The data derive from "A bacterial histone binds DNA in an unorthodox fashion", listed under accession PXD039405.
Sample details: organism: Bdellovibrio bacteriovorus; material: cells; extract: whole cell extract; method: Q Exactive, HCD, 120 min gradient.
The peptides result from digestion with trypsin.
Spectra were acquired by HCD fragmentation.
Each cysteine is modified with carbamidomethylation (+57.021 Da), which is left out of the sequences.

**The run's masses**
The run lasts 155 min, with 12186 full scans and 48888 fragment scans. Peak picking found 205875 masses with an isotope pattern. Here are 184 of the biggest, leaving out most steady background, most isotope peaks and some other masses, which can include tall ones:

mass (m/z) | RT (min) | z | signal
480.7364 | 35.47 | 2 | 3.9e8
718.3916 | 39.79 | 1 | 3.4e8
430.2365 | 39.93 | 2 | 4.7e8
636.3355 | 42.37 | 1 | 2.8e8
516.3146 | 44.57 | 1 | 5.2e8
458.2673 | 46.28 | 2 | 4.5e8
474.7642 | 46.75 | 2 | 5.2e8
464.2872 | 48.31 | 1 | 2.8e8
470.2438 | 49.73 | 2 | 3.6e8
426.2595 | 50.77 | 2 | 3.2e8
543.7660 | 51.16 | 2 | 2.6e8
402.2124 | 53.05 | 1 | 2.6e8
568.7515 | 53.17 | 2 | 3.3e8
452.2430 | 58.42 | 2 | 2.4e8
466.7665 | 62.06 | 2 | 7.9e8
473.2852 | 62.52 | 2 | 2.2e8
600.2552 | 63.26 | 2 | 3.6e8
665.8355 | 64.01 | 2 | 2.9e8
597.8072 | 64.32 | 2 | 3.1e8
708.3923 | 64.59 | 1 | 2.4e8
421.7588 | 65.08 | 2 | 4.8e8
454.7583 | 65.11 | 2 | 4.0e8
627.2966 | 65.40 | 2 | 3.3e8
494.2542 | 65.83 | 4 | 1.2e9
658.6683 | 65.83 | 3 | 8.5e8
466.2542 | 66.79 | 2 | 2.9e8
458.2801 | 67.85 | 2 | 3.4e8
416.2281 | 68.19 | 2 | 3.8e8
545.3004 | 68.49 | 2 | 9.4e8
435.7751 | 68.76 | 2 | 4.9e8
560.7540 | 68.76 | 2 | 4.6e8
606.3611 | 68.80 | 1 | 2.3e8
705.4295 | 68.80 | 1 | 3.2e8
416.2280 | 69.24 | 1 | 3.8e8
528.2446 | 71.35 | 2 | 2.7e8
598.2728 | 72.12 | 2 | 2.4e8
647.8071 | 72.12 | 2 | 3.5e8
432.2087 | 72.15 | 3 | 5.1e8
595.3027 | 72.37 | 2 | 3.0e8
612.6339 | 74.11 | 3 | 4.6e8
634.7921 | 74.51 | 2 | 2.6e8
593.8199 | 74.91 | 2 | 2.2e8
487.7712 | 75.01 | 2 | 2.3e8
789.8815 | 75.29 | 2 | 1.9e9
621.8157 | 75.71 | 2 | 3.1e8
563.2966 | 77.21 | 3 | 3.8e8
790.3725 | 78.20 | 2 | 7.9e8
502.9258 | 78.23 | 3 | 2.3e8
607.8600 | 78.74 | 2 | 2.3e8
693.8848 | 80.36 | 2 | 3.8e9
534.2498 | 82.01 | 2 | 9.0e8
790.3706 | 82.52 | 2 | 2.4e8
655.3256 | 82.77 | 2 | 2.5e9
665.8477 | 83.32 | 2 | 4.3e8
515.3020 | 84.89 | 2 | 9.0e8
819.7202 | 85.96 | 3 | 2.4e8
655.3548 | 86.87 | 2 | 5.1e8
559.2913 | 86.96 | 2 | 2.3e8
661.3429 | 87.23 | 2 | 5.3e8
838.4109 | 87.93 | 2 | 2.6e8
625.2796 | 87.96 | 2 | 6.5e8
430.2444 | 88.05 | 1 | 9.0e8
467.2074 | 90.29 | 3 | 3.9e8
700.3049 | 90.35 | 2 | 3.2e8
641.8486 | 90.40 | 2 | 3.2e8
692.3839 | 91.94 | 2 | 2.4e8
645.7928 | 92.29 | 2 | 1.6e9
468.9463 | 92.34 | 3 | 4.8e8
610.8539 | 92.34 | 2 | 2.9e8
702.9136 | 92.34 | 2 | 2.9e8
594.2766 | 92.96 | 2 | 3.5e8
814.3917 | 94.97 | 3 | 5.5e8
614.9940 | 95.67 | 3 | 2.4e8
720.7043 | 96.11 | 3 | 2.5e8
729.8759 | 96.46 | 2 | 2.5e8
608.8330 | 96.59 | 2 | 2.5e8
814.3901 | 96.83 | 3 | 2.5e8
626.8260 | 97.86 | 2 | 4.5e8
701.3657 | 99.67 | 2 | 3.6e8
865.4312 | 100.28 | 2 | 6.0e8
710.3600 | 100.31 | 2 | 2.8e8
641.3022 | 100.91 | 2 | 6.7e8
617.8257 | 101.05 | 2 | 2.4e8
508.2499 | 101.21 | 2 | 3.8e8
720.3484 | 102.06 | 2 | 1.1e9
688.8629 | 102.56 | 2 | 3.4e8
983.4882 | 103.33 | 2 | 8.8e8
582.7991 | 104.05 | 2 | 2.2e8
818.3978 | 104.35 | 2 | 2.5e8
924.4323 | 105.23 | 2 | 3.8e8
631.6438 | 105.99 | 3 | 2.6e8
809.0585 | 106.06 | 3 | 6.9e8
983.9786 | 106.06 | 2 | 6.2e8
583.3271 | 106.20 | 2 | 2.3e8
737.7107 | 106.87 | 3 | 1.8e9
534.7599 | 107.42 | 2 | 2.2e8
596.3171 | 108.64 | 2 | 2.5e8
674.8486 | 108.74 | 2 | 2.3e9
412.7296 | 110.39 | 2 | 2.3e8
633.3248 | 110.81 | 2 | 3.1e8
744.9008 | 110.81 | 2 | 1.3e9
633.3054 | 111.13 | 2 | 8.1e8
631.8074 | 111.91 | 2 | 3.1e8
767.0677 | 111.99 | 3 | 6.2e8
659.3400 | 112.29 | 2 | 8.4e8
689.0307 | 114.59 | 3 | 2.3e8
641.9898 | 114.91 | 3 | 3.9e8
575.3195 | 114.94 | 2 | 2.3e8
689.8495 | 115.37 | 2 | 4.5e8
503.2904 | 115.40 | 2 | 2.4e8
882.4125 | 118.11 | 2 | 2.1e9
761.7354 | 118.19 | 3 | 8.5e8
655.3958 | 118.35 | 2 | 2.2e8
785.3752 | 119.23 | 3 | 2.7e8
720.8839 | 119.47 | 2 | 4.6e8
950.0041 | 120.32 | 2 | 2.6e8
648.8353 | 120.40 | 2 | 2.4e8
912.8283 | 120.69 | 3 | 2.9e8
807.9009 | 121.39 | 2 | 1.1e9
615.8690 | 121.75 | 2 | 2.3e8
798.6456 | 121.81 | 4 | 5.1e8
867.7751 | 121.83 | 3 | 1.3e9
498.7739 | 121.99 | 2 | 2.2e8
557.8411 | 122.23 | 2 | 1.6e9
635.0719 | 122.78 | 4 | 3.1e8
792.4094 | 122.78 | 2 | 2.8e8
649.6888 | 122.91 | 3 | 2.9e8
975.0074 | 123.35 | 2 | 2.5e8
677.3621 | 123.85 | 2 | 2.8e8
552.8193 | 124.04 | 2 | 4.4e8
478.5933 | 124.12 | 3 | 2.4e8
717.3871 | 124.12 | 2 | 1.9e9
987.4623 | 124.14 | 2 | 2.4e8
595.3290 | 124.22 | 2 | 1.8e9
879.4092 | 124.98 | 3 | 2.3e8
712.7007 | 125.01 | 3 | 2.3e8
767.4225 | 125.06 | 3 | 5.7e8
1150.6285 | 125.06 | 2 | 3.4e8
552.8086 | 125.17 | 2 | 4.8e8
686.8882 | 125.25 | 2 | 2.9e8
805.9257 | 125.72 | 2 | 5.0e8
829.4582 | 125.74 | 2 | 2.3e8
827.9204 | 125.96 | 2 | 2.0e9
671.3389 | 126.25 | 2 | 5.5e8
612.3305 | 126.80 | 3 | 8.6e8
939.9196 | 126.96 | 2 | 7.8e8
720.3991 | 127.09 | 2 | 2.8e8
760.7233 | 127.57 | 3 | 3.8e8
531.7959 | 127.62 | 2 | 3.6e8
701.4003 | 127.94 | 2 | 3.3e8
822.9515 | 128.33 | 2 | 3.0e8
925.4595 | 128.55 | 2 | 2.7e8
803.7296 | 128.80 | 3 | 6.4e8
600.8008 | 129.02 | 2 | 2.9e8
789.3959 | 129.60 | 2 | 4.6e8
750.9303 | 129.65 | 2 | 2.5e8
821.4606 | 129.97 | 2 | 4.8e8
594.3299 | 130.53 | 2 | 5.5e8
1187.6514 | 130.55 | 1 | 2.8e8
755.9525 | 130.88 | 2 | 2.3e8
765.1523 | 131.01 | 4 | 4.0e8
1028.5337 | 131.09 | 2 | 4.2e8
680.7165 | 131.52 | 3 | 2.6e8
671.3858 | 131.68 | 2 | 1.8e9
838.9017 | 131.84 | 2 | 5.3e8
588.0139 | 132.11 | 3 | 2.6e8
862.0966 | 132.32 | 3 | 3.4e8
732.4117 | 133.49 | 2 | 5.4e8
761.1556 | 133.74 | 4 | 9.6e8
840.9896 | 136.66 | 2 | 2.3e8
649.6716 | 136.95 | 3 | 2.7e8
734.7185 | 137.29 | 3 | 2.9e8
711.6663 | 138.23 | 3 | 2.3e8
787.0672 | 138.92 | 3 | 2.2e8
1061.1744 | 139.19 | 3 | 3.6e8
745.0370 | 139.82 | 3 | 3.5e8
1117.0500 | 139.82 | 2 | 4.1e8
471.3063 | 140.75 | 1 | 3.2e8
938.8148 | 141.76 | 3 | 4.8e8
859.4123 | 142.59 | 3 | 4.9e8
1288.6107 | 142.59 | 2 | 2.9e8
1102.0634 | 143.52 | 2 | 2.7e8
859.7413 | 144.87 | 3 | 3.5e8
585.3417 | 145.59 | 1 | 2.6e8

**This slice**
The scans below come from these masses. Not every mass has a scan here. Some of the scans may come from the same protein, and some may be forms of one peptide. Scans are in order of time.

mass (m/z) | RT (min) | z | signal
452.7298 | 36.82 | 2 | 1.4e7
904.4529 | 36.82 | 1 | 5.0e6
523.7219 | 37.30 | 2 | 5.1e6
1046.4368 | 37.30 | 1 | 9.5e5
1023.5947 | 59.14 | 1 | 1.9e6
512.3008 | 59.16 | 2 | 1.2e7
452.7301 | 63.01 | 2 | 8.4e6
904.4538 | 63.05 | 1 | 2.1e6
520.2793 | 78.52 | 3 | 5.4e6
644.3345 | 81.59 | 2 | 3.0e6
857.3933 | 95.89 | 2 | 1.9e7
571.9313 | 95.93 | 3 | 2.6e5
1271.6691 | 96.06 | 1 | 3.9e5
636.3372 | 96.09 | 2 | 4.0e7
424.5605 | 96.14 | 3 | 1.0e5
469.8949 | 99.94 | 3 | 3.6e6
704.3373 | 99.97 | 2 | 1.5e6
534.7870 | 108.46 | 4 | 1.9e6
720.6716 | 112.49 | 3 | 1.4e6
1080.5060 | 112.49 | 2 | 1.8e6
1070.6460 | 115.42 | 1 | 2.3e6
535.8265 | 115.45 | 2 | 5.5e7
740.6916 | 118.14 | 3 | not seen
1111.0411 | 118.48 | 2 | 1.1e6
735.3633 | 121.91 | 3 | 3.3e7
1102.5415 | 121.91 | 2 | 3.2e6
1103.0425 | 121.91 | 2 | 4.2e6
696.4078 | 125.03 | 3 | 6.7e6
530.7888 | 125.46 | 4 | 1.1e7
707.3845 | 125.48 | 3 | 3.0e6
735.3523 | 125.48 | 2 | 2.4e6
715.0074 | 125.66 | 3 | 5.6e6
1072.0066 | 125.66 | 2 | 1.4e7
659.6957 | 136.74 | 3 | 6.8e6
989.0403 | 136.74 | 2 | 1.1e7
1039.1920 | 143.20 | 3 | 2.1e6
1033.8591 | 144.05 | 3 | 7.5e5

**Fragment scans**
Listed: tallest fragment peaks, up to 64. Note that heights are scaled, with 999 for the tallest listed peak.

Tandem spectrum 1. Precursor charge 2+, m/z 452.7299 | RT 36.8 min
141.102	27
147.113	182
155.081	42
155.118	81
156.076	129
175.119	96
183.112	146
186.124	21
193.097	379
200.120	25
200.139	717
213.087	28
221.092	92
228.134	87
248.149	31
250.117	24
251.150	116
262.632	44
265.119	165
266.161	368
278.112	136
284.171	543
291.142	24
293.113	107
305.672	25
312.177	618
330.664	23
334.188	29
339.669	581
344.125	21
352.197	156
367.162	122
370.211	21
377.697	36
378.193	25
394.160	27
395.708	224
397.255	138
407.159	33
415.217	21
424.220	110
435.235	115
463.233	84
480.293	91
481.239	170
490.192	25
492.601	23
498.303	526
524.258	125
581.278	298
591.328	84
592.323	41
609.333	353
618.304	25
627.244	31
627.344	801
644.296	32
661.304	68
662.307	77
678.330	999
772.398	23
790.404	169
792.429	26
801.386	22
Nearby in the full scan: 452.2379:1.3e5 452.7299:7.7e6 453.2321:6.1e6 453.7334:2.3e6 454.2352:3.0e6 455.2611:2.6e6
Best match: GGYETLHK (0.99)
From: NADH-quinone oxidoreductase subunit F (nuoF, Q6MIR7)
Annotation: y1 = 147.11; y2 = 284.17; y3 = 397.26; y4 = 498.30; y5 = 627.34; y6 = 790.40; y6++ = 395.71; y7++ = 424.22; b3 = 278.11; b4 = 407.16; y2-H2O = 266.16; y4-H2O = 480.29; y5-H2O = 609.33; y6-H2O = 772.40; y7-H2O++ = 415.22; b5-H2O = 490.19; a3 = 250.12; internal TLH-H2O = 334.19; internal TLH = 352.20; internal YET = 394.16; internal ETLH = 481.24

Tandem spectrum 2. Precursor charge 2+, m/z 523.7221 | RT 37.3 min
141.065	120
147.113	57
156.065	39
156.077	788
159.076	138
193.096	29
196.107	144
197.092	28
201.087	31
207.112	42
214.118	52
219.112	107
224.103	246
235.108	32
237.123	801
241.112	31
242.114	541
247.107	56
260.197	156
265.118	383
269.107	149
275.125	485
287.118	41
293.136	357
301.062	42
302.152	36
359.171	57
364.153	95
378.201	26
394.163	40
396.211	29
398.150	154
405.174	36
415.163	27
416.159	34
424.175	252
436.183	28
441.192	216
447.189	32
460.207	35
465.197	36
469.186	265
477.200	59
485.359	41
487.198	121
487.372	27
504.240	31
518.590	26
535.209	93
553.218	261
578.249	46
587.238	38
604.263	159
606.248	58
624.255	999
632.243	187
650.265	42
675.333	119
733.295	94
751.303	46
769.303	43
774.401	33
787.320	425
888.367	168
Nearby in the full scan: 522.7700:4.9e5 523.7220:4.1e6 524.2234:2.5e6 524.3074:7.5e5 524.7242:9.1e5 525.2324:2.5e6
Best match: GTTYAEMHH (0.99)
From: NADH-quinone oxidoreductase subunit F (nuoF, Q6MIR7)
Annotation: y1 = 156.08; y2 = 293.14; y3 = 424.18; y4 = 553.22; y5 = 624.26; y6 = 787.32; y6++ = 394.16; y7 = 888.37; b2 = 159.08; y2-H2O = 275.13; y4-H2O = 535.21; y5-H2O = 606.25; y6-H2O = 769.30; b2-H2O = 141.07; b3-H2O = 242.11; b4-H2O = 405.17; internal AE = 201.09; internal YA-CO = 207.11; internal YA = 235.11; internal TY-CO = 237.12; internal MH-CO = 241.11; internal TY-H2O = 247.11; internal TY = 265.12; internal MH = 269.11; internal YAE = 364.15; internal EMH = 398.15; internal TYAE = 465.20; internal AEMH = 469.19

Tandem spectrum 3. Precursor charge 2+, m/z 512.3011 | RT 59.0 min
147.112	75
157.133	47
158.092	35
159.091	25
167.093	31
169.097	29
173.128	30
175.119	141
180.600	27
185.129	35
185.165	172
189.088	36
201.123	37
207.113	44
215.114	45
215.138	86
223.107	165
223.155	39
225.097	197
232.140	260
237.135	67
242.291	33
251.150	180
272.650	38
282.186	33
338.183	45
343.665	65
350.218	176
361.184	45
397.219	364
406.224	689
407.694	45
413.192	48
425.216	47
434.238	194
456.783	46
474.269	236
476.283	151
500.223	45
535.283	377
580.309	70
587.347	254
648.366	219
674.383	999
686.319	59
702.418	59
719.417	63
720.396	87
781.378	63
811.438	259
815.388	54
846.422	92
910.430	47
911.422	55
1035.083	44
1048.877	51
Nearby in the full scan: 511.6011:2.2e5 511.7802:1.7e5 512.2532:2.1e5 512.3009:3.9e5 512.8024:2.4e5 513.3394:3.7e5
Best match: VLHSILEGR (0.99)
From: NADH-quinone oxidoreductase subunit F (nuoF, Q6MIR7)
Annotation: y1 = 175.12; y2 = 232.14; y3 = 361.18; y4 = 474.27; y5 = 587.35; y6 = 674.38; y7 = 811.44; y7++ = 406.22; b3 = 350.22; y1-NH3 = 158.09; y2-NH3 = 215.11; y7-H2O++ = 397.22; a2 = 185.17; internal SI-CO = 173.13; internal SI = 201.12; internal LH-CO = 223.16; internal HS = 225.10; internal LH = 251.15; internal LHS = 338.18

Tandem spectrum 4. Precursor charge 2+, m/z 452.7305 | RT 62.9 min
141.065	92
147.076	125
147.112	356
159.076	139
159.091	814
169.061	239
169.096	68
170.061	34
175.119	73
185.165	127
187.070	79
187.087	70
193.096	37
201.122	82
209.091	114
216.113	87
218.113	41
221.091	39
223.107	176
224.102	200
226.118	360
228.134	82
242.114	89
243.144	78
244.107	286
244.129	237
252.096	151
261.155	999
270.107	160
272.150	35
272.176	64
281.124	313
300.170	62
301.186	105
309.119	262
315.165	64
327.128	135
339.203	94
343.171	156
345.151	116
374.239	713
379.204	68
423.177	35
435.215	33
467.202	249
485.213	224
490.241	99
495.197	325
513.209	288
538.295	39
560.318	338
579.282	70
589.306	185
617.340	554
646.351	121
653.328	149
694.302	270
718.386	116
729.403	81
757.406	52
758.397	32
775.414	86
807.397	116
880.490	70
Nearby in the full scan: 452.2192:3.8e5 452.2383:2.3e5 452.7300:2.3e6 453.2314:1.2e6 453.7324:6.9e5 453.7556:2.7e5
Best match: EGTGWLNK (0.99)
From: NADH-quinone oxidoreductase subunit F (nuoF, Q6MIR7)
Annotation: y1 = 147.11; y2 = 261.16; y3 = 374.24; y4 = 560.32; y5 = 617.34; y6 = 718.39; y7 = 775.41; b2 = 187.07; y2-H2O = 243.14; y2-NH3 = 244.13; y4-NH3++ = 272.15; y7-H2O++ = 379.20; b2-H2O = 169.06; b3-H2O = 270.11; b4-H2O = 327.13; b5-H2O = 513.21; a2 = 159.08; internal GW-CO = 216.11; internal LN = 228.13; internal GW = 244.11; internal WL-CO = 272.18; internal WL = 300.17; imm. W = 159.09

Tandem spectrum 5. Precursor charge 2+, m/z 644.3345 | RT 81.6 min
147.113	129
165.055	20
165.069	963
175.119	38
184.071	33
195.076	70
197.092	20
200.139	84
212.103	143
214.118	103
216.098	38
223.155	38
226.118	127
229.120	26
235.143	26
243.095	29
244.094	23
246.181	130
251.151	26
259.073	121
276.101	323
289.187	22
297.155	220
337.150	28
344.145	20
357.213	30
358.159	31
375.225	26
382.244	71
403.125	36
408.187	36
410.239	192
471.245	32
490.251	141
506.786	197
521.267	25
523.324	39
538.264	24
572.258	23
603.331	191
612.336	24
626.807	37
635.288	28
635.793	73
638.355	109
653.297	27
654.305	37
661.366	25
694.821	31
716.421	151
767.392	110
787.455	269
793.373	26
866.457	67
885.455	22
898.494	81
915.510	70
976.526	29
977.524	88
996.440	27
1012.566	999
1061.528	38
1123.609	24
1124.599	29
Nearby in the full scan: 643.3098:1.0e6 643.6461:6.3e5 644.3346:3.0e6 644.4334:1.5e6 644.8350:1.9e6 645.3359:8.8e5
Best match: M[+15.9949]QPQAIIDEVK (0.99)
From: NADH-quinone oxidoreductase subunit F (nuoF, Q6MIR7)
Annotation: y1 = 147.11; y2 = 246.18; y3 = 375.23; y4 = 490.25; y5 = 603.33; y6 = 716.42; y7 = 787.46; y8 = 915.51; y9 = 1012.57; y9++ = 506.79; b2 = 276.10; y3-H2O = 357.21; y8-NH3 = 898.49; y10-NH3 = 1123.61; b2-CH4SO = 212.10; b2-NH3 = 259.07; precursor-CH4SO++ = 612.34; internal QP = 226.12; internal ID = 229.12; internal PQA = 297.16; internal DEV = 344.15; internal IDE = 358.16; internal PQAI = 410.24; internal IIDE = 471.25; internal PQAII = 523.32; internal PQAIID = 638.36

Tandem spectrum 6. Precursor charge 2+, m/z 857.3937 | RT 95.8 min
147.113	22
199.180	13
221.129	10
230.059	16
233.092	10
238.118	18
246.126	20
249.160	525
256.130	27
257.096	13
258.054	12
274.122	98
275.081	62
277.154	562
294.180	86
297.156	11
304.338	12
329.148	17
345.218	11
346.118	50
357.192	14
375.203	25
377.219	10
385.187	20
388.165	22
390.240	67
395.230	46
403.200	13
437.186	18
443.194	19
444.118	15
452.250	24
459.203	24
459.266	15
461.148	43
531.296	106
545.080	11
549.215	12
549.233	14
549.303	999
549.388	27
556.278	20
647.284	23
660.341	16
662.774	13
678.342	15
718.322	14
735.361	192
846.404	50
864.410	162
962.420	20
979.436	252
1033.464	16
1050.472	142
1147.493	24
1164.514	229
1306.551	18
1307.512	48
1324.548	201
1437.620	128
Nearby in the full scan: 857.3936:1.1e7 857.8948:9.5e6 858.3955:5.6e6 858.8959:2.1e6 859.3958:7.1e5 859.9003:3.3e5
Best match: YLLCNADEGEPGTFK (0.99)
From: NADH-quinone oxidoreductase subunit F (nuoF, Q6MIR7)
Annotation: y1 = 147.11; y2 = 294.18; y3 = 395.23; y4 = 452.25; y5 = 549.30; y6 = 678.34; y8 = 864.41; y10 = 1050.47; y11 = 1164.51; y12 = 1324.55; y12++ = 662.77; y13 = 1437.62; b2 = 277.15; b3 = 390.24; y3-H2O = 377.22; y5-H2O = 531.30; y6-H2O = 660.34; y8-H2O = 846.40; y9-NH3 = 962.42; y12-H2O = 1306.55; y12-NH3 = 1307.51; b5-NH3 = 647.28; b6-NH3 = 718.32; a2 = 249.16; internal PGT-H2O = 238.12; internal LC-CO = 246.13; internal PGT = 256.13; internal LC = 274.12; internal CN = 275.08; internal CNA = 346.12; internal LCN = 388.17; internal PGTF = 403.20; internal LCNA = 459.20; internal CNAD = 461.15

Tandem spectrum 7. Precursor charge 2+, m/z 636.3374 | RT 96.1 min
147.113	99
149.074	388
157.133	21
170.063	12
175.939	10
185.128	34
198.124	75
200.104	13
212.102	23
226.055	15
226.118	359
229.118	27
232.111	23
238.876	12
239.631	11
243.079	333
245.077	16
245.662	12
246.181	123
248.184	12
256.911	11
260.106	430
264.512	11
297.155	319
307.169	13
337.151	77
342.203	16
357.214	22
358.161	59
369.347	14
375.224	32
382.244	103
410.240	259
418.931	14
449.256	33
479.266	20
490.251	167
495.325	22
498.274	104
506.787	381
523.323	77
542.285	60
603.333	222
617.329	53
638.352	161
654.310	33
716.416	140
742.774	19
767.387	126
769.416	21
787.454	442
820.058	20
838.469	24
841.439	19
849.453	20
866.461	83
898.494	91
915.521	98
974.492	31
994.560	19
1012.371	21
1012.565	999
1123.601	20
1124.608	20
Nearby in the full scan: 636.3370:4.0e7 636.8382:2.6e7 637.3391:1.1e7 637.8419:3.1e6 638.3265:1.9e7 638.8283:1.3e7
Compared with scan 5, this peptide measures about 15.99 Da lighter. The peaks in common include scan 5's y3, y4, y5, y6, y7, y8, y9 and y9++. Shifted by that mass: that scan's b2 to 260.11.
Best match: MQPQAIIDEVK (0.99)
From: NADH-quinone oxidoreductase subunit F (nuoF, Q6MIR7)
Annotation: y1 = 147.11; y2 = 246.18; y3 = 375.22; y4 = 490.25; y5 = 603.33; y6 = 716.42; y7 = 787.45; y8 = 915.52; y9 = 1012.57; y9++ = 506.79; b2 = 260.11; y3-H2O = 357.21; y8-NH3 = 898.49; y8-H2O++ = 449.26; y9-H2O = 994.56; y9-NH3++ = 498.27; y10-NH3 = 1123.60; b2-NH3 = 243.08; a2 = 232.11; internal AI-CO = 157.13; internal AI = 185.13; internal QP-CO = 198.12; internal QA = 200.10; internal QP = 226.12; internal ID = 229.12; internal DE = 245.08; internal PQA = 297.16; internal IID = 342.20; internal IDE = 358.16; internal PQAI = 410.24; internal PQAII = 523.32; internal PQAIID = 638.35; y10-NH3 13C = 1124.61

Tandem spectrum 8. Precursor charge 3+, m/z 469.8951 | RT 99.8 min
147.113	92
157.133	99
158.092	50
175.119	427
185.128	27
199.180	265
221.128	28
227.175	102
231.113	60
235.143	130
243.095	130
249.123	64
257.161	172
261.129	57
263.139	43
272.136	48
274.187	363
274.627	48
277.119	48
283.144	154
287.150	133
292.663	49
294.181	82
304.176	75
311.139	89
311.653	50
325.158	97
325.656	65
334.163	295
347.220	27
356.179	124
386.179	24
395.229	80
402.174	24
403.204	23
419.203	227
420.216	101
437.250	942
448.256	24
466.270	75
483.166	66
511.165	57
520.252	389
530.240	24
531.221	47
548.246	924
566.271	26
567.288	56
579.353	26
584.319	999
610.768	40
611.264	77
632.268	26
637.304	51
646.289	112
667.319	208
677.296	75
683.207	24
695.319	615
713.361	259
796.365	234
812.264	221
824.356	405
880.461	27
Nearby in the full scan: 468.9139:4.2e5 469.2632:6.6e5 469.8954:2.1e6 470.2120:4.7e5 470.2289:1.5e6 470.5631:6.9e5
Best match: FRDEFEFYVR (0.99)
From: NADH-quinone oxidoreductase subunit F (nuoF, Q6MIR7)
Annotation: y1 = 175.12; y2 = 274.19; y3 = 437.25; y4 = 584.32; y4++ = 292.66; y5 = 713.36; b2 = 304.18; b3 = 419.20; b4 = 548.25; b4++ = 274.63; b5 = 695.32; b6 = 824.36; y1-NH3 = 158.09; y2-NH3 = 257.16; y4-NH3 = 567.29; b2-NH3 = 287.15; b3-NH3 = 402.17; b4-H2O = 530.24; b4-NH3 = 531.22; a4 = 520.25; a5 = 667.32; a6 = 796.37; internal YV-CO = 235.14; internal EF-CO = 249.12; internal YV = 263.14; internal RD = 272.14; internal EF = 277.12; internal FY-CO = 283.14; internal FY = 311.14

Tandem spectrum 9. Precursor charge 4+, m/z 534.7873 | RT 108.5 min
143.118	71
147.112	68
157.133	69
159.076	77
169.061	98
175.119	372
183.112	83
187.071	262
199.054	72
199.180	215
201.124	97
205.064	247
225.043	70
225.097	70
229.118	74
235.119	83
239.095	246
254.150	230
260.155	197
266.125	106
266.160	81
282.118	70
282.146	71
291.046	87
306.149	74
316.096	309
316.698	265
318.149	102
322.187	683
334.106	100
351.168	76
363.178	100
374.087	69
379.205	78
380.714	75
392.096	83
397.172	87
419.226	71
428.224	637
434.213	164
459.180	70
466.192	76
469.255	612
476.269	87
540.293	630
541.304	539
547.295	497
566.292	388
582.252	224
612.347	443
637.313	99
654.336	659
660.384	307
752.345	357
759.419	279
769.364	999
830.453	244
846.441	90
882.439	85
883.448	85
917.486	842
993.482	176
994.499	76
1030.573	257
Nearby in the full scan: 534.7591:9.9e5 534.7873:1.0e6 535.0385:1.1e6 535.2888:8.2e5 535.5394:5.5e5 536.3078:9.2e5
Best match: APHQLIEGM[+15.9949]IISAFAIGSHK (0.99)
From: NADH-quinone oxidoreductase subunit F (nuoF, Q6MIR7)
Annotation: y1 = 147.11; y4 = 428.22; y5 = 541.30; y6 = 612.35; y7 = 759.42; y8 = 830.45; y9 = 917.49; y10 = 1030.57; b4 = 434.21; b5 = 547.30; b6 = 660.38; b8 = 846.44; b9 = 993.48; y2-H2O = 266.16; b6-NH3++ = 322.19; internal GSH = 282.12; internal EGM[+15.9949]-H2O = 316.10; internal GM[+15.9949]I = 318.15; internal EGM[+15.9949] = 334.11; internal PHQ = 363.18; internal ISAF = 419.23
Probably co-isolated: EGLDNAFFR/2 at m/z 534.76, with y1 = 175.12; b2 = 187.07; y3 = 469.26; y4 = 540.29; y5 = 654.34; y6 = 769.36

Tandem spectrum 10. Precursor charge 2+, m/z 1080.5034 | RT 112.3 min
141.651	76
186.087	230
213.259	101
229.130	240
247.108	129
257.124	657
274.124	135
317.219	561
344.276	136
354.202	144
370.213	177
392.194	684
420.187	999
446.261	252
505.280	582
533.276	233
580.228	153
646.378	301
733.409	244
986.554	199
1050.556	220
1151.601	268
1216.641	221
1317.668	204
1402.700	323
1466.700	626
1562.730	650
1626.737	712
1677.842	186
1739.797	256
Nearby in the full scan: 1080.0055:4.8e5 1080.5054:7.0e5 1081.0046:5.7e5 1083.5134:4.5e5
Best match: GAGAYICGEETGM[+15.9949]ISSLEGLK via the M+1 peak (0.99)
From: NADH-quinone oxidoreductase subunit F (nuoF, Q6MIR7)
Annotation: y3 = 317.22; y4 = 446.26; y6 = 646.38; y7 = 733.41; y10 = 1050.56; y11 = 1151.60; y14 = 1466.70; y15 = 1626.74; b3 = 186.09; b4 = 257.12; b5 = 420.19; b6 = 533.28; y10-CH4SO = 986.55; y12-CH4SO = 1216.64; y14-CH4SO = 1402.70; y15-CH4SO = 1562.73; a4 = 229.13; a5 = 392.19; a6 = 505.28; internal IC = 274.12

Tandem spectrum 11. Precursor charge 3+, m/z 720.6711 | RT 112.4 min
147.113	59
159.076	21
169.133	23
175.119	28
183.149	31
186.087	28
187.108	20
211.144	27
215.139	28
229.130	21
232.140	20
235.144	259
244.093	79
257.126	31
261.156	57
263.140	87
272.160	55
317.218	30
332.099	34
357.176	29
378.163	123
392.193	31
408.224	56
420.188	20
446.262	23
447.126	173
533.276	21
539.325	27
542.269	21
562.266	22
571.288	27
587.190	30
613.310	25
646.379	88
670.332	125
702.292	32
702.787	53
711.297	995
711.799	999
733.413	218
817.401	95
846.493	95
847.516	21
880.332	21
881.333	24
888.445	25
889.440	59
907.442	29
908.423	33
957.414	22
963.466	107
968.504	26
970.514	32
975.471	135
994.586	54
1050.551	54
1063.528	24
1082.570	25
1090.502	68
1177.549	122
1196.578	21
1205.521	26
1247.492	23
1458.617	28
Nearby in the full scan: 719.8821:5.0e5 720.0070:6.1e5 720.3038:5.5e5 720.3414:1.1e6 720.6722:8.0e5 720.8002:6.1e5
Best match: GAGAYICGEETGM[+15.9949]ISSLEGLK via the M+1 peak (0.90)
From: NADH-quinone oxidoreductase subunit F (nuoF, Q6MIR7)
Annotation: y1 = 147.11; y3 = 317.22; y4 = 446.26; y6 = 646.38; y7 = 733.41; y8 = 846.49; y10 = 1050.55; b3 = 186.09; b4 = 257.13; b5 = 420.19; b6 = 533.28; a4 = 229.13; a5 = 392.19

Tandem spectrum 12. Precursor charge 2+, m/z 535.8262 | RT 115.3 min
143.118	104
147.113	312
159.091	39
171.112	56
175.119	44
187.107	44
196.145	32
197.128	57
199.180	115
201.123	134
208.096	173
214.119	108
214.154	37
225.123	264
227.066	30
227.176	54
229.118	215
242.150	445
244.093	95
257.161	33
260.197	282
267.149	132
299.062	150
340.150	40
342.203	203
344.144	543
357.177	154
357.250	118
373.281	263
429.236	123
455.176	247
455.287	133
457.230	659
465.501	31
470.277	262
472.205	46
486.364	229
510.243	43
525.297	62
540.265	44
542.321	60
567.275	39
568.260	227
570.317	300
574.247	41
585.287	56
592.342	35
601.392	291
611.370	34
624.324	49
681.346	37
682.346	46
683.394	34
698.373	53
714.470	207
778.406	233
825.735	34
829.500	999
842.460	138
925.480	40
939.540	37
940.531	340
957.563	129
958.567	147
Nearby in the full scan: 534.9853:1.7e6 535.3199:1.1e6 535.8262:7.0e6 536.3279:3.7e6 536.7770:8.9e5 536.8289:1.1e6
Best match: LQDIDLLIK (0.99)
From: NADH-quinone oxidoreductase subunit F (nuoF, Q6MIR7)
Annotation: y1 = 147.11; y2 = 260.20; y3 = 373.28; y4 = 486.36; y5 = 601.39; y6 = 714.47; y7 = 829.50; y8 = 957.56; b2 = 242.15; b3 = 357.18; b5 = 585.29; b6 = 698.37; y8-NH3 = 940.53; y8-H2O++ = 470.28; b2-NH3 = 225.12; b3-NH3 = 340.15; b5-H2O = 567.28; b5-NH3 = 568.26; b6-NH3 = 681.35; a2 = 214.15; internal LL-CO = 199.18; internal DI-CO = 201.12; internal LL = 227.18; internal DI = 229.12; internal QD = 244.09; internal IDL = 342.20; internal DID = 344.14; internal IDLL = 455.29; internal DIDL = 457.23; internal QDID = 472.21; y8 13C = 958.57

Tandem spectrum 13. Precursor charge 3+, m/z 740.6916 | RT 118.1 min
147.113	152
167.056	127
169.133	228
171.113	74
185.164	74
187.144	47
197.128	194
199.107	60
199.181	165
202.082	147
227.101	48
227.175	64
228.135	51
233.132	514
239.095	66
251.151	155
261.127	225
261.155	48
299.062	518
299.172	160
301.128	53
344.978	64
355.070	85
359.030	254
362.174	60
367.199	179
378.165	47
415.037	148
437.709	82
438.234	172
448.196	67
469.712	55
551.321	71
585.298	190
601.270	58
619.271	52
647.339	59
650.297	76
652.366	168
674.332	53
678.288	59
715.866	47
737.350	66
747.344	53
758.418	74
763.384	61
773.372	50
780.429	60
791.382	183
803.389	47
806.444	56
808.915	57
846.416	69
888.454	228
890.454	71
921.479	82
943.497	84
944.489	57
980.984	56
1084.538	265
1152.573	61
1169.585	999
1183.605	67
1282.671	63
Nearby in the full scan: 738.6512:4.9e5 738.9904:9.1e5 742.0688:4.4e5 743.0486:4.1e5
Best match: M[+15.9949]LTEFYHLPEYQTLAGYK (0.99)
From: NADH-quinone oxidoreductase subunit F (nuoF, Q6MIR7)
Annotation: y1 = 147.11; y3 = 367.20; y4 = 438.23; y5 = 551.32; y6 = 652.37; y7 = 780.43; y8 = 943.50; y10 = 1169.59; y10++ = 585.30; y11 = 1282.67; b2 = 261.13; b3 = 362.17; b7++ = 469.71; y10-NH3 = 1152.57; b2-CH4SO = 197.13; b6-CH4SO = 737.35; a2 = 233.13; internal TEF = 378.17; internal FYH = 448.20; internal PEYQT = 619.27

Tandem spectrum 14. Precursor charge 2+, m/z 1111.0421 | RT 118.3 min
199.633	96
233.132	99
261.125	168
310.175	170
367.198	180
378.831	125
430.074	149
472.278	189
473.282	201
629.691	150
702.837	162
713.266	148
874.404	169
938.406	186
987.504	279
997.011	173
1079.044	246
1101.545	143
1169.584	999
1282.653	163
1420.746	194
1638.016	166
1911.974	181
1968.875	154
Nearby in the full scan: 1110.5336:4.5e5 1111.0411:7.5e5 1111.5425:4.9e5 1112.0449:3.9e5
Best match: M[+15.9949]LTEFYHLPEYQTLAGYK via the M+1 peak (0.90)
From: NADH-quinone oxidoreductase subunit F (nuoF, Q6MIR7)
Annotation: y2 = 310.18; y3 = 367.20; y10 = 1169.58; y11 = 1282.65; b2 = 261.13; b7 = 938.41; b7-CH4SO = 874.40; a2 = 233.13; precursor-H2O++ = 1101.55

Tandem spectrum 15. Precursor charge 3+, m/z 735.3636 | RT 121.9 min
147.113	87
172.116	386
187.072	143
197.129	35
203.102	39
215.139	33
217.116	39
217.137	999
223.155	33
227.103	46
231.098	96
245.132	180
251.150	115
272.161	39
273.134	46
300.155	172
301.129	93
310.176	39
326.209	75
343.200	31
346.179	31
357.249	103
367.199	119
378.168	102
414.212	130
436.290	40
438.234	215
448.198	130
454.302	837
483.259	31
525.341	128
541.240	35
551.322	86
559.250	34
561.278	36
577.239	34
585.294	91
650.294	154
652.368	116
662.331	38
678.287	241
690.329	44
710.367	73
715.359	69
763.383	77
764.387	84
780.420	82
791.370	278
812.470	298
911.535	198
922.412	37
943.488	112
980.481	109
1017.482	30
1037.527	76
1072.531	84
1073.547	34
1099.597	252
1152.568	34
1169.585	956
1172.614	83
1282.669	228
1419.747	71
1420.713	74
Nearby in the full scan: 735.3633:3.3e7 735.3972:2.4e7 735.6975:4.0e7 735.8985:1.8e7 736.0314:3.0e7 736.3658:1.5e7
Relative to scan 13, the neutral mass is about 15.98 Da lighter. Shared peaks include that scan's y4, y5, y6, y7, y8, y10, y10++ and y11.
Best match: MLTEFYHLPEYQTLAGYK (0.99)
From: NADH-quinone oxidoreductase subunit F (nuoF, Q6MIR7)
Annotation: y1 = 147.11; y2 = 310.18; y3 = 367.20; y4 = 438.23; y5 = 551.32; y6 = 652.37; y7 = 780.42; y8 = 943.49; y9 = 1072.53; y10 = 1169.59; y10++ = 585.29; y11 = 1282.67; y12++ = 710.37; y16++ = 980.48; b2 = 245.13; b3 = 346.18; b7 = 922.41; y10-NH3 = 1152.57; b8-H2O = 1017.48; a2 = 217.14; internal LT-H2O = 197.13; internal TE-CO = 203.10; internal LT = 215.14; internal HL-CO = 223.16; internal PE = 227.10; internal TE = 231.10; internal HL = 251.15; internal YH-CO = 273.13; internal YH = 301.13; internal QTL = 343.20; internal TEF = 378.17; internal YHL = 414.21; internal FYH = 448.20; internal EFYH = 577.24

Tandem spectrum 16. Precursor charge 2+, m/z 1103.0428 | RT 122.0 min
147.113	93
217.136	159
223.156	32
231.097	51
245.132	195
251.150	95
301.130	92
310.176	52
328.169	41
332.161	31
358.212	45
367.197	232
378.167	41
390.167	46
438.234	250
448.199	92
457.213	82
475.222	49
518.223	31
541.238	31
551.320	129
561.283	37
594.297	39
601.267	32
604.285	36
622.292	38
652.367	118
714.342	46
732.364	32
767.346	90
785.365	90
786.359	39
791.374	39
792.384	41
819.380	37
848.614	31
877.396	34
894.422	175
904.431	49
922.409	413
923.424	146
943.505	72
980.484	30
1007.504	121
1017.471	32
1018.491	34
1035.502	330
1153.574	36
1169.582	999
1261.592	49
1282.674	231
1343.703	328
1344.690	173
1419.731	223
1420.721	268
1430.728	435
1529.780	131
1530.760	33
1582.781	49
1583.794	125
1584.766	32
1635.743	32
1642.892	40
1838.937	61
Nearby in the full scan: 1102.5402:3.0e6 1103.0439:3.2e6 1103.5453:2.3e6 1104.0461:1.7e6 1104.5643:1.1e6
Best match: MLTEFYHLPEYQTLAGYK via the M+1 peak (0.99)
From: NADH-quinone oxidoreductase subunit F (nuoF, Q6MIR7)
Annotation: y1 = 147.11; y2 = 310.18; y3 = 367.20; y4 = 438.23; y5 = 551.32; y6 = 652.37; y10 = 1169.58; y11 = 1282.67; y12 = 1419.73; y13 = 1582.78; y16++ = 980.48; b2 = 245.13; b4 = 475.22; b5 = 622.29; b6 = 785.37; b7 = 922.41; b8 = 1035.50; b10 = 1261.59; b3-H2O = 328.17; b4-H2O = 457.21; b5-H2O = 604.29; b6-H2O = 767.35; b8-H2O = 1017.47; b13-H2O = 1635.74; a2 = 217.14; a5 = 594.30; a7 = 894.42; a8 = 1007.50; internal HL-CO = 223.16; internal TE = 231.10; internal HL = 251.15; internal YH = 301.13; internal TEF = 378.17; internal PEY = 390.17; internal FYH = 448.20; internal PEYQ = 518.22; internal FYHL = 561.28; y13 13C = 1583.79

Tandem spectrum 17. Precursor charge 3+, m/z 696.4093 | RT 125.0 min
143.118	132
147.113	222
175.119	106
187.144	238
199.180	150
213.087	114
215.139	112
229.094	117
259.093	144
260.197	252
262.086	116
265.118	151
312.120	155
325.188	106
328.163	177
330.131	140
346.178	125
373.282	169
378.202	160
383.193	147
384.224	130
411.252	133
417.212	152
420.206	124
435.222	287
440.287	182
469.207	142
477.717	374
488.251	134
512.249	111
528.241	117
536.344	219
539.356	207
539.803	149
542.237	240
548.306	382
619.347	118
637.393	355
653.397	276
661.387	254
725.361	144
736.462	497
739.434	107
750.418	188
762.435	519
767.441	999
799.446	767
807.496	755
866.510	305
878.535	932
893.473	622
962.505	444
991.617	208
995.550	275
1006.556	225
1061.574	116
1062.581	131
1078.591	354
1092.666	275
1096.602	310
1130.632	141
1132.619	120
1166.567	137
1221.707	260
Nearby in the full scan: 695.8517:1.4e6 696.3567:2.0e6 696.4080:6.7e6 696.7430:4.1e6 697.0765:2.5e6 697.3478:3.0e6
Best match: KPTIVNNVETLAAVTYIIK (0.99)
From: NADH-quinone oxidoreductase subunit F (nuoF, Q6MIR7)
Annotation: y1 = 147.11; y2 = 260.20; y3 = 373.28; y3++ = 187.14; y4 = 536.34; y5 = 637.39; y6 = 736.46; y7 = 807.50; y8 = 878.54; y9 = 991.62; y10 = 1092.67; y11 = 1221.71; b4 = 440.29; b5 = 539.36; b6 = 653.40; b7 = 767.44; b7++ = 384.22; b8 = 866.51; b9 = 995.55; b10 = 1096.60; b7-NH3 = 750.42; b10-H2O = 1078.59; b10-H2O++ = 539.80; internal TI = 215.14; internal NN = 229.09; internal TY = 265.12; internal VNN = 328.16; internal TYI = 378.20; internal AVTY = 435.22
Probably co-isolated: EEAVYPVEWLR/2 at m/z 695.85, with y1 = 175.12; b2 = 259.09; b3 = 330.13; y6 = 799.45; y7 = 962.51; y8 = 1061.57; y9 = 1132.62

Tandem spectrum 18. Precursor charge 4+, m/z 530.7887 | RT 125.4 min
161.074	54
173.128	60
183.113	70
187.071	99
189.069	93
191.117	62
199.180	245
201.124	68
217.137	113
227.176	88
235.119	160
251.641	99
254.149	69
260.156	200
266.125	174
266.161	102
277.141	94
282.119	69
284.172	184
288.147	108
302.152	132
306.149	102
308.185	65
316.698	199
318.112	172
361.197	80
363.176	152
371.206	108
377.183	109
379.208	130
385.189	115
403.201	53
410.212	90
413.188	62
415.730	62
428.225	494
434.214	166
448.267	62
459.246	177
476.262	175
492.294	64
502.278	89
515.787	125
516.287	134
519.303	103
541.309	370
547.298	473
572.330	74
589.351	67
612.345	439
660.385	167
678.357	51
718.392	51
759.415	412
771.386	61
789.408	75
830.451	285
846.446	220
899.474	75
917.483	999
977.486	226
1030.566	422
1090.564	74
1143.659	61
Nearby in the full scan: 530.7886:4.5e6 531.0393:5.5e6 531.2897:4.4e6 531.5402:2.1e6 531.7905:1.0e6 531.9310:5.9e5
Against scan 9, the neutral mass is about 15.99 Da lighter. Recurring here: scan 9's b8, y4, y5, y6, y7, y8, y9 and y10. Moved by the same mass: that scan's b9 to 977.49.
Best match: APHQLIEGMIISAFAIGSHK (0.99)
From: NADH-quinone oxidoreductase subunit F (nuoF, Q6MIR7)
Annotation: y2 = 284.17; y3 = 371.21; y4 = 428.23; y5 = 541.31; y6 = 612.35; y7 = 759.42; y8 = 830.45; y8++ = 415.73; y9 = 917.48; y9++ = 459.25; y10 = 1030.57; y10++ = 515.79; y11 = 1143.66; y11++ = 572.33; b4 = 434.21; b5 = 547.30; b6 = 660.39; b8 = 846.45; b9 = 977.49; b10 = 1090.56; y2-H2O = 266.16; y4-H2O = 410.21; y9-H2O = 899.47; b3-H2O = 288.15; a5 = 519.30; internal GM-CO = 161.07; internal IS-CO = 173.13; internal IS-H2O = 183.11; internal EG = 187.07; internal GM = 189.07; internal LI-CO = 199.18; internal IS = 201.12; internal LI = 227.18; internal PH = 235.12; internal HQ = 266.13; internal GSH = 282.12; internal GMI = 302.15; internal EGM = 318.11; internal PHQ = 363.18; internal SAFA = 377.18; internal HQL = 379.21; internal PHQL = 476.26; internal HQLI = 492.29; internal PHQLIE = 718.39; y10++ 13C = 516.29

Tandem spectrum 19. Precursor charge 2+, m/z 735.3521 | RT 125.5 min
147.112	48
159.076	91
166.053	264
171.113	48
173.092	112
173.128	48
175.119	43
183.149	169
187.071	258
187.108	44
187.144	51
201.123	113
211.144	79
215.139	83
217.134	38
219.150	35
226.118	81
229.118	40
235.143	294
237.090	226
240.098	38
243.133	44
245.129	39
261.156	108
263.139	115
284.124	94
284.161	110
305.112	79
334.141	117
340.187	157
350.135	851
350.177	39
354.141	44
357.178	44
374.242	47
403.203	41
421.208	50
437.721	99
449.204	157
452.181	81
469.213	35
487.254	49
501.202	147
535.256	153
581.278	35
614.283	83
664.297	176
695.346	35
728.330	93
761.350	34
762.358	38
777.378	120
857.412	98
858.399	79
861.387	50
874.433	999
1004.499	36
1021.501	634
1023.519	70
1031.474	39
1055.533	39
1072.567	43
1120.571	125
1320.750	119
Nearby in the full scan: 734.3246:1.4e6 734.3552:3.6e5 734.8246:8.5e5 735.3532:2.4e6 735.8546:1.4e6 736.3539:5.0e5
Best match: GEYVFPIECLN[+0.9840]K (0.65)
From: NADH-quinone oxidoreductase subunit F (nuoF, Q6MIR7), if the peptide is right
Annotation: y1 = 147.11; y4 = 535.26; y5 = 664.30; y6 = 777.38; y7 = 874.43; y7++ = 437.72; y8 = 1021.50; y9 = 1120.57; b2 = 187.07; b3 = 350.14; b4 = 449.20; y7-NH3 = 857.41; a2 = 159.08; a4 = 421.21; internal PI-CO = 183.15; internal LN[+0.9840]-CO = 201.12; internal PI = 211.14; internal IE-CO = 215.14; internal FP-CO = 217.13; internal LN[+0.9840] = 229.12; internal YV-CO = 235.14; internal IE = 243.13; internal FP = 245.13; internal YV = 263.14; internal PIE = 340.19; internal FPIE = 487.25; internal PIECLN[+0.9840] = 728.33

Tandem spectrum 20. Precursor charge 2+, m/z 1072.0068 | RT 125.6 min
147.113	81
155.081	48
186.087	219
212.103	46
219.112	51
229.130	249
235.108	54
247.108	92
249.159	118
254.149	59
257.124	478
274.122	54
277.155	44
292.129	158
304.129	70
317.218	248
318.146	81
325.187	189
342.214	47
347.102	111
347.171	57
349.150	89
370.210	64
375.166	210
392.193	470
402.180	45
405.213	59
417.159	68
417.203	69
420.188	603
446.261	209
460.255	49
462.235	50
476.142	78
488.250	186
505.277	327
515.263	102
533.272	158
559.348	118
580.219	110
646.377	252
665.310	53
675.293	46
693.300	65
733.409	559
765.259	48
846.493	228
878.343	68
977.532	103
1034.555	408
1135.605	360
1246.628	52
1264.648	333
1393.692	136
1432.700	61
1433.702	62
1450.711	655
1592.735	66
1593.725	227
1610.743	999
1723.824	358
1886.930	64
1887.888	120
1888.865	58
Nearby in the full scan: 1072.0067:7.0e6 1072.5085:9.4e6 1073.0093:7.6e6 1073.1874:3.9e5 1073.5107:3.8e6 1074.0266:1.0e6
Best match: GAGAYICGEETGMISSLEGLK (0.99)
From: NADH-quinone oxidoreductase subunit F (nuoF, Q6MIR7)
Annotation: y1 = 147.11; y3 = 317.22; y4 = 446.26; y5 = 559.35; y6 = 646.38; y7 = 733.41; y8 = 846.49; y9 = 977.53; y10 = 1034.56; y11 = 1135.61; y12 = 1264.65; y13 = 1393.69; y14 = 1450.71; y15 = 1610.74; y16 = 1723.82; b3 = 186.09; b4 = 257.12; b5 = 420.19; b6 = 533.27; b7 = 693.30; y12-H2O = 1246.63; y14-H2O = 1432.70; y15-H2O = 1592.74; y15-NH3 = 1593.73; b5-H2O = 402.18; b6-H2O = 515.26; b7-H2O = 675.29; a4 = 229.13; a5 = 392.19; a6 = 505.28; a7 = 665.31; internal AY = 235.11; internal YI-CO = 249.16; internal IC = 274.12; internal YI = 277.16; internal GAY = 292.13; internal CGE = 347.10; internal GAYI = 405.21; internal GEET = 417.16; internal CGEE = 476.14; y14-H2O 13C = 1433.70

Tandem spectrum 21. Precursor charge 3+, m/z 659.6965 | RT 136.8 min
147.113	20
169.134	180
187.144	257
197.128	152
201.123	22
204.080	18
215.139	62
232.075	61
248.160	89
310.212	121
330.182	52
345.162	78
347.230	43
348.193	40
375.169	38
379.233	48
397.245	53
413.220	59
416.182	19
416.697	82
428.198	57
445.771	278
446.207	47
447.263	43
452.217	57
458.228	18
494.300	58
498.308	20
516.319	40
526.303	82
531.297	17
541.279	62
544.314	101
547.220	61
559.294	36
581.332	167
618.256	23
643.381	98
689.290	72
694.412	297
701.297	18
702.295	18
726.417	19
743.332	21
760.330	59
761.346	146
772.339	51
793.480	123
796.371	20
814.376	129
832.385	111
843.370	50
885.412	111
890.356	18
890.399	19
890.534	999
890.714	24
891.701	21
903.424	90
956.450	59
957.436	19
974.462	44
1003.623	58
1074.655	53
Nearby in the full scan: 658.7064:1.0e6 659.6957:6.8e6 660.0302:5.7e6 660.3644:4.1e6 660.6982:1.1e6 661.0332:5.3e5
Best match: TICALSDAAALPVLSFVTK (0.99)
From: NADH-quinone oxidoreductase subunit F (nuoF, Q6MIR7)
Annotation: y1 = 147.11; y2 = 248.16; y3 = 347.23; y4 = 494.30; y5 = 581.33; y6 = 694.41; y7 = 793.48; y7++ = 397.25; y8 = 890.53; y8++ = 445.77; y9 = 1003.62; y10 = 1074.66; b2 = 215.14; b3 = 375.17; b4 = 446.21; b5 = 559.29; b7 = 761.35; b8 = 832.39; b9 = 903.42; b10 = 974.46; b2-H2O = 197.13; b4-H2O = 428.20; b5-H2O = 541.28; b7-H2O = 743.33; b8-H2O = 814.38; b9-H2O = 885.41; b10-H2O = 956.45; a2 = 187.14; a5 = 531.30; internal LS = 201.12; internal CA-CO = 204.08; internal CA = 232.08; internal LPV = 310.21; internal LSF-H2O = 330.18; internal ICA = 345.16; internal LSF = 348.19; internal VLSF = 447.26; internal PVLSF = 544.31; internal PVLSFV = 643.38

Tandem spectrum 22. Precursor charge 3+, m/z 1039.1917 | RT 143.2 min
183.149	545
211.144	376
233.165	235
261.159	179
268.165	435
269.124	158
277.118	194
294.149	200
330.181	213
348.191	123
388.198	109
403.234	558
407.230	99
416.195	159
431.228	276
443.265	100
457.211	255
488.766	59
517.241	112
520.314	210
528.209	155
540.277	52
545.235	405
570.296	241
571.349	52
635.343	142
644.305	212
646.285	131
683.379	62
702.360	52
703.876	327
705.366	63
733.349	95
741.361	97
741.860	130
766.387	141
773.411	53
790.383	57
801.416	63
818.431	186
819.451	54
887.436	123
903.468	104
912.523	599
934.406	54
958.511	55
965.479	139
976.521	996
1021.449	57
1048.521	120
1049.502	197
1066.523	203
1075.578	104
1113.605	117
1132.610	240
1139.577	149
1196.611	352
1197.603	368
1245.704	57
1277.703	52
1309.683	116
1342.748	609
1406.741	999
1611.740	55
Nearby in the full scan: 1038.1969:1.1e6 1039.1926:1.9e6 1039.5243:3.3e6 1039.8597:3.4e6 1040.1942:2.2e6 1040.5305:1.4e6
Best match: LFSLSGNVM[+15.9949]TPGNFEVPLGYPLMDLIM[+15.9949]K (0.99)
From: NADH-quinone oxidoreductase subunit F (nuoF, Q6MIR7)
Annotation: y2 = 294.15; y3 = 407.23; y4 = 520.31; y5 = 635.34; y6 = 766.39; y8 = 976.52; y8++ = 488.77; y9 = 1139.58; y9++ = 570.30; y10 = 1196.61; y11 = 1309.68; y12 = 1406.74; y12++ = 703.88; b2 = 261.16; b3 = 348.19; b8 = 818.43; b9 = 965.48; b10 = 1066.52; y2-NH3 = 277.12; y5-CH4SO = 571.35; y7-H2O++ = 431.23; y8-CH4SO = 912.52; y8-H2O = 958.51; y10-CH4SO = 1132.61; y12-CH4SO = 1342.75; b3-H2O = 330.18; b4-H2O = 443.27; b7-NH3 = 702.36; b8-NH3 = 801.42; b10-H2O = 1048.52; b10-NH3 = 1049.50; a2 = 233.17; internal PL-CO = 183.15; internal PL = 211.14; internal PLG = 268.17; internal PGN = 269.12; internal PGNF = 416.20; internal PLMD = 457.21; internal PGNFE = 545.24; internal PGNFEV = 644.31; internal PLMDLI = 683.38

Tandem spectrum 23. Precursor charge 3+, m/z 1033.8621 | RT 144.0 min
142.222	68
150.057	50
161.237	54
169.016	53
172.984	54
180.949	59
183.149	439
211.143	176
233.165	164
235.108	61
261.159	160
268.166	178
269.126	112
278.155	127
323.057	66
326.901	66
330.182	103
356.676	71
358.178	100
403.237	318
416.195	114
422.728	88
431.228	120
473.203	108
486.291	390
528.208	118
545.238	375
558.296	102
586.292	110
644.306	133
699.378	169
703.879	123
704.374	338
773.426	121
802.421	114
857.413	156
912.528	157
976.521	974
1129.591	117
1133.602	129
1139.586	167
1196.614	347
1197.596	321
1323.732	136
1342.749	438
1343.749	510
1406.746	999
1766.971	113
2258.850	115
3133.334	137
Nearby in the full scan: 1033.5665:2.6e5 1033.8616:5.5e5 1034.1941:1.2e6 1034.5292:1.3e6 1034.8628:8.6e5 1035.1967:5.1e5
Against scan 22, the neutral mass is about 15.99 Da lighter. The peaks in common include scan 22's b2, y8, y9, y10, y12 and y12++. Shifted by that mass: scan 22's y2 to 278.16.
Best match: LFSLSGNVMTPGNFEVPLGYPLM[+15.9949]DLIMK (0.60)
From: NADH-quinone oxidoreductase subunit F (nuoF, Q6MIR7), if the peptide is right
Annotation: y2 = 278.16; y8 = 976.52; y9 = 1139.59; y10 = 1196.61; y12 = 1406.75; y12++ = 703.88; b2 = 261.16; y7-H2O++ = 431.23; y8-CH4SO = 912.53; y12-CH4SO = 1342.75; b3-H2O = 330.18; b11-H2O = 1129.59; a2 = 233.17; internal PLG = 268.17; internal PGN = 269.13; internal PLM[+15.9949] = 358.18; internal PGNF = 416.20; internal PGNFE = 545.24; internal PLM[+15.9949]DL = 586.29; internal PGNFEV = 644.31; internal PLM[+15.9949]DLI = 699.38; y12-CH4SO 13C = 1343.75

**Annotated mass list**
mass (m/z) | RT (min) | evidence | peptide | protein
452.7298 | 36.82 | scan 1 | GGYETLHK | nuoF
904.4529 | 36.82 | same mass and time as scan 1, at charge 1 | GGYETLHK | nuoF
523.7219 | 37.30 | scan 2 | GTTYAEMHH | nuoF
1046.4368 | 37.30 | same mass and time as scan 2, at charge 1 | GTTYAEMHH | nuoF
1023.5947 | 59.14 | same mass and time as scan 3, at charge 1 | VLHSILEGR | nuoF
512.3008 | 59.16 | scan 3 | VLHSILEGR | nuoF
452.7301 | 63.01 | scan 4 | EGTGWLNK | nuoF
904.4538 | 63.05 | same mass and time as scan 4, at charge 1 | EGTGWLNK | nuoF
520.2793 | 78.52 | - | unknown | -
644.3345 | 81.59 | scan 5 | M[+15.9949]QPQAIIDEVK | nuoF
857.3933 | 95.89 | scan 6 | YLLCNADEGEPGTFK | nuoF
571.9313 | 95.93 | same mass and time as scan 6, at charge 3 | YLLCNADEGEPGTFK | nuoF
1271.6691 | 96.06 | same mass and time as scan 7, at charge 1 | MQPQAIIDEVK | nuoF
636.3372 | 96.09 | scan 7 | MQPQAIIDEVK | nuoF
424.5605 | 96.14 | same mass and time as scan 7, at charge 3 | MQPQAIIDEVK | nuoF
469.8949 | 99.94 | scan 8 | FRDEFEFYVR | nuoF
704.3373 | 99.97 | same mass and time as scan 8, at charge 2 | FRDEFEFYVR | nuoF
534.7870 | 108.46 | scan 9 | APHQLIEGM[+15.9949]IISAFAIGSHK | nuoF
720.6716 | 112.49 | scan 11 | GAGAYICGEETGM[+15.9949]ISSLEGLK via the M+1 peak | nuoF
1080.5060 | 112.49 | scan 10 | GAGAYICGEETGM[+15.9949]ISSLEGLK via the M+1 peak | nuoF
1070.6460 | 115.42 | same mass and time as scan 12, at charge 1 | LQDIDLLIK | nuoF
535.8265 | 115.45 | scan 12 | LQDIDLLIK | nuoF
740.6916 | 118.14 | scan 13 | M[+15.9949]LTEFYHLPEYQTLAGYK | nuoF
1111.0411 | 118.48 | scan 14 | M[+15.9949]LTEFYHLPEYQTLAGYK via the M+1 peak | nuoF
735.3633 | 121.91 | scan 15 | MLTEFYHLPEYQTLAGYK | nuoF
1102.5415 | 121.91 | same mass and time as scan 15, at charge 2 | MLTEFYHLPEYQTLAGYK | nuoF
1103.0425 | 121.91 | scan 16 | MLTEFYHLPEYQTLAGYK via the M+1 peak | nuoF
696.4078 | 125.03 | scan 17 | KPTIVNNVETLAAVTYIIK | nuoF
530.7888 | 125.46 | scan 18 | APHQLIEGMIISAFAIGSHK | nuoF
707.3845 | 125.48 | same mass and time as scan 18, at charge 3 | APHQLIEGMIISAFAIGSHK | nuoF
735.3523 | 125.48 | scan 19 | GEYVFPIECLN[+0.9840]K (uncertain) | nuoF, if the peptide is right
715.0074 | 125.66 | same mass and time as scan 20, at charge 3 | GAGAYICGEETGMISSLEGLK | nuoF
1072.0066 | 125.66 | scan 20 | GAGAYICGEETGMISSLEGLK | nuoF
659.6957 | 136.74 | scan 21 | TICALSDAAALPVLSFVTK | nuoF
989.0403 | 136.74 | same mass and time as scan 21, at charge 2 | TICALSDAAALPVLSFVTK | nuoF
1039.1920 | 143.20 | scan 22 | LFSLSGNVM[+15.9949]TPGNFEVPLGYPLMDLIM[+15.9949]K | nuoF
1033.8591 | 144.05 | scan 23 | LFSLSGNVMTPGNFEVPLGYPLM[+15.9949]DLIMK (uncertain) | nuoF, if the peptide is right

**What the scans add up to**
- Scans 1, 2, 3, 4, 5, 6, 7, 8, 9, 10, 11, 12, 13, 14, 15, 16, 17, 18, 20, 21 and 22: 14 peptides of NADH-quinone oxidoreductase subunit F (nuoF, Q6MIR7). These scans cover residues 6-23, 26-33, 37-47, 76-90, 98-117, 164-184, 202-220, 239-266, 350-366, 369-377, 386-414 and 422-430 of its 430 residues. Scans 19 and 23 may belong here too.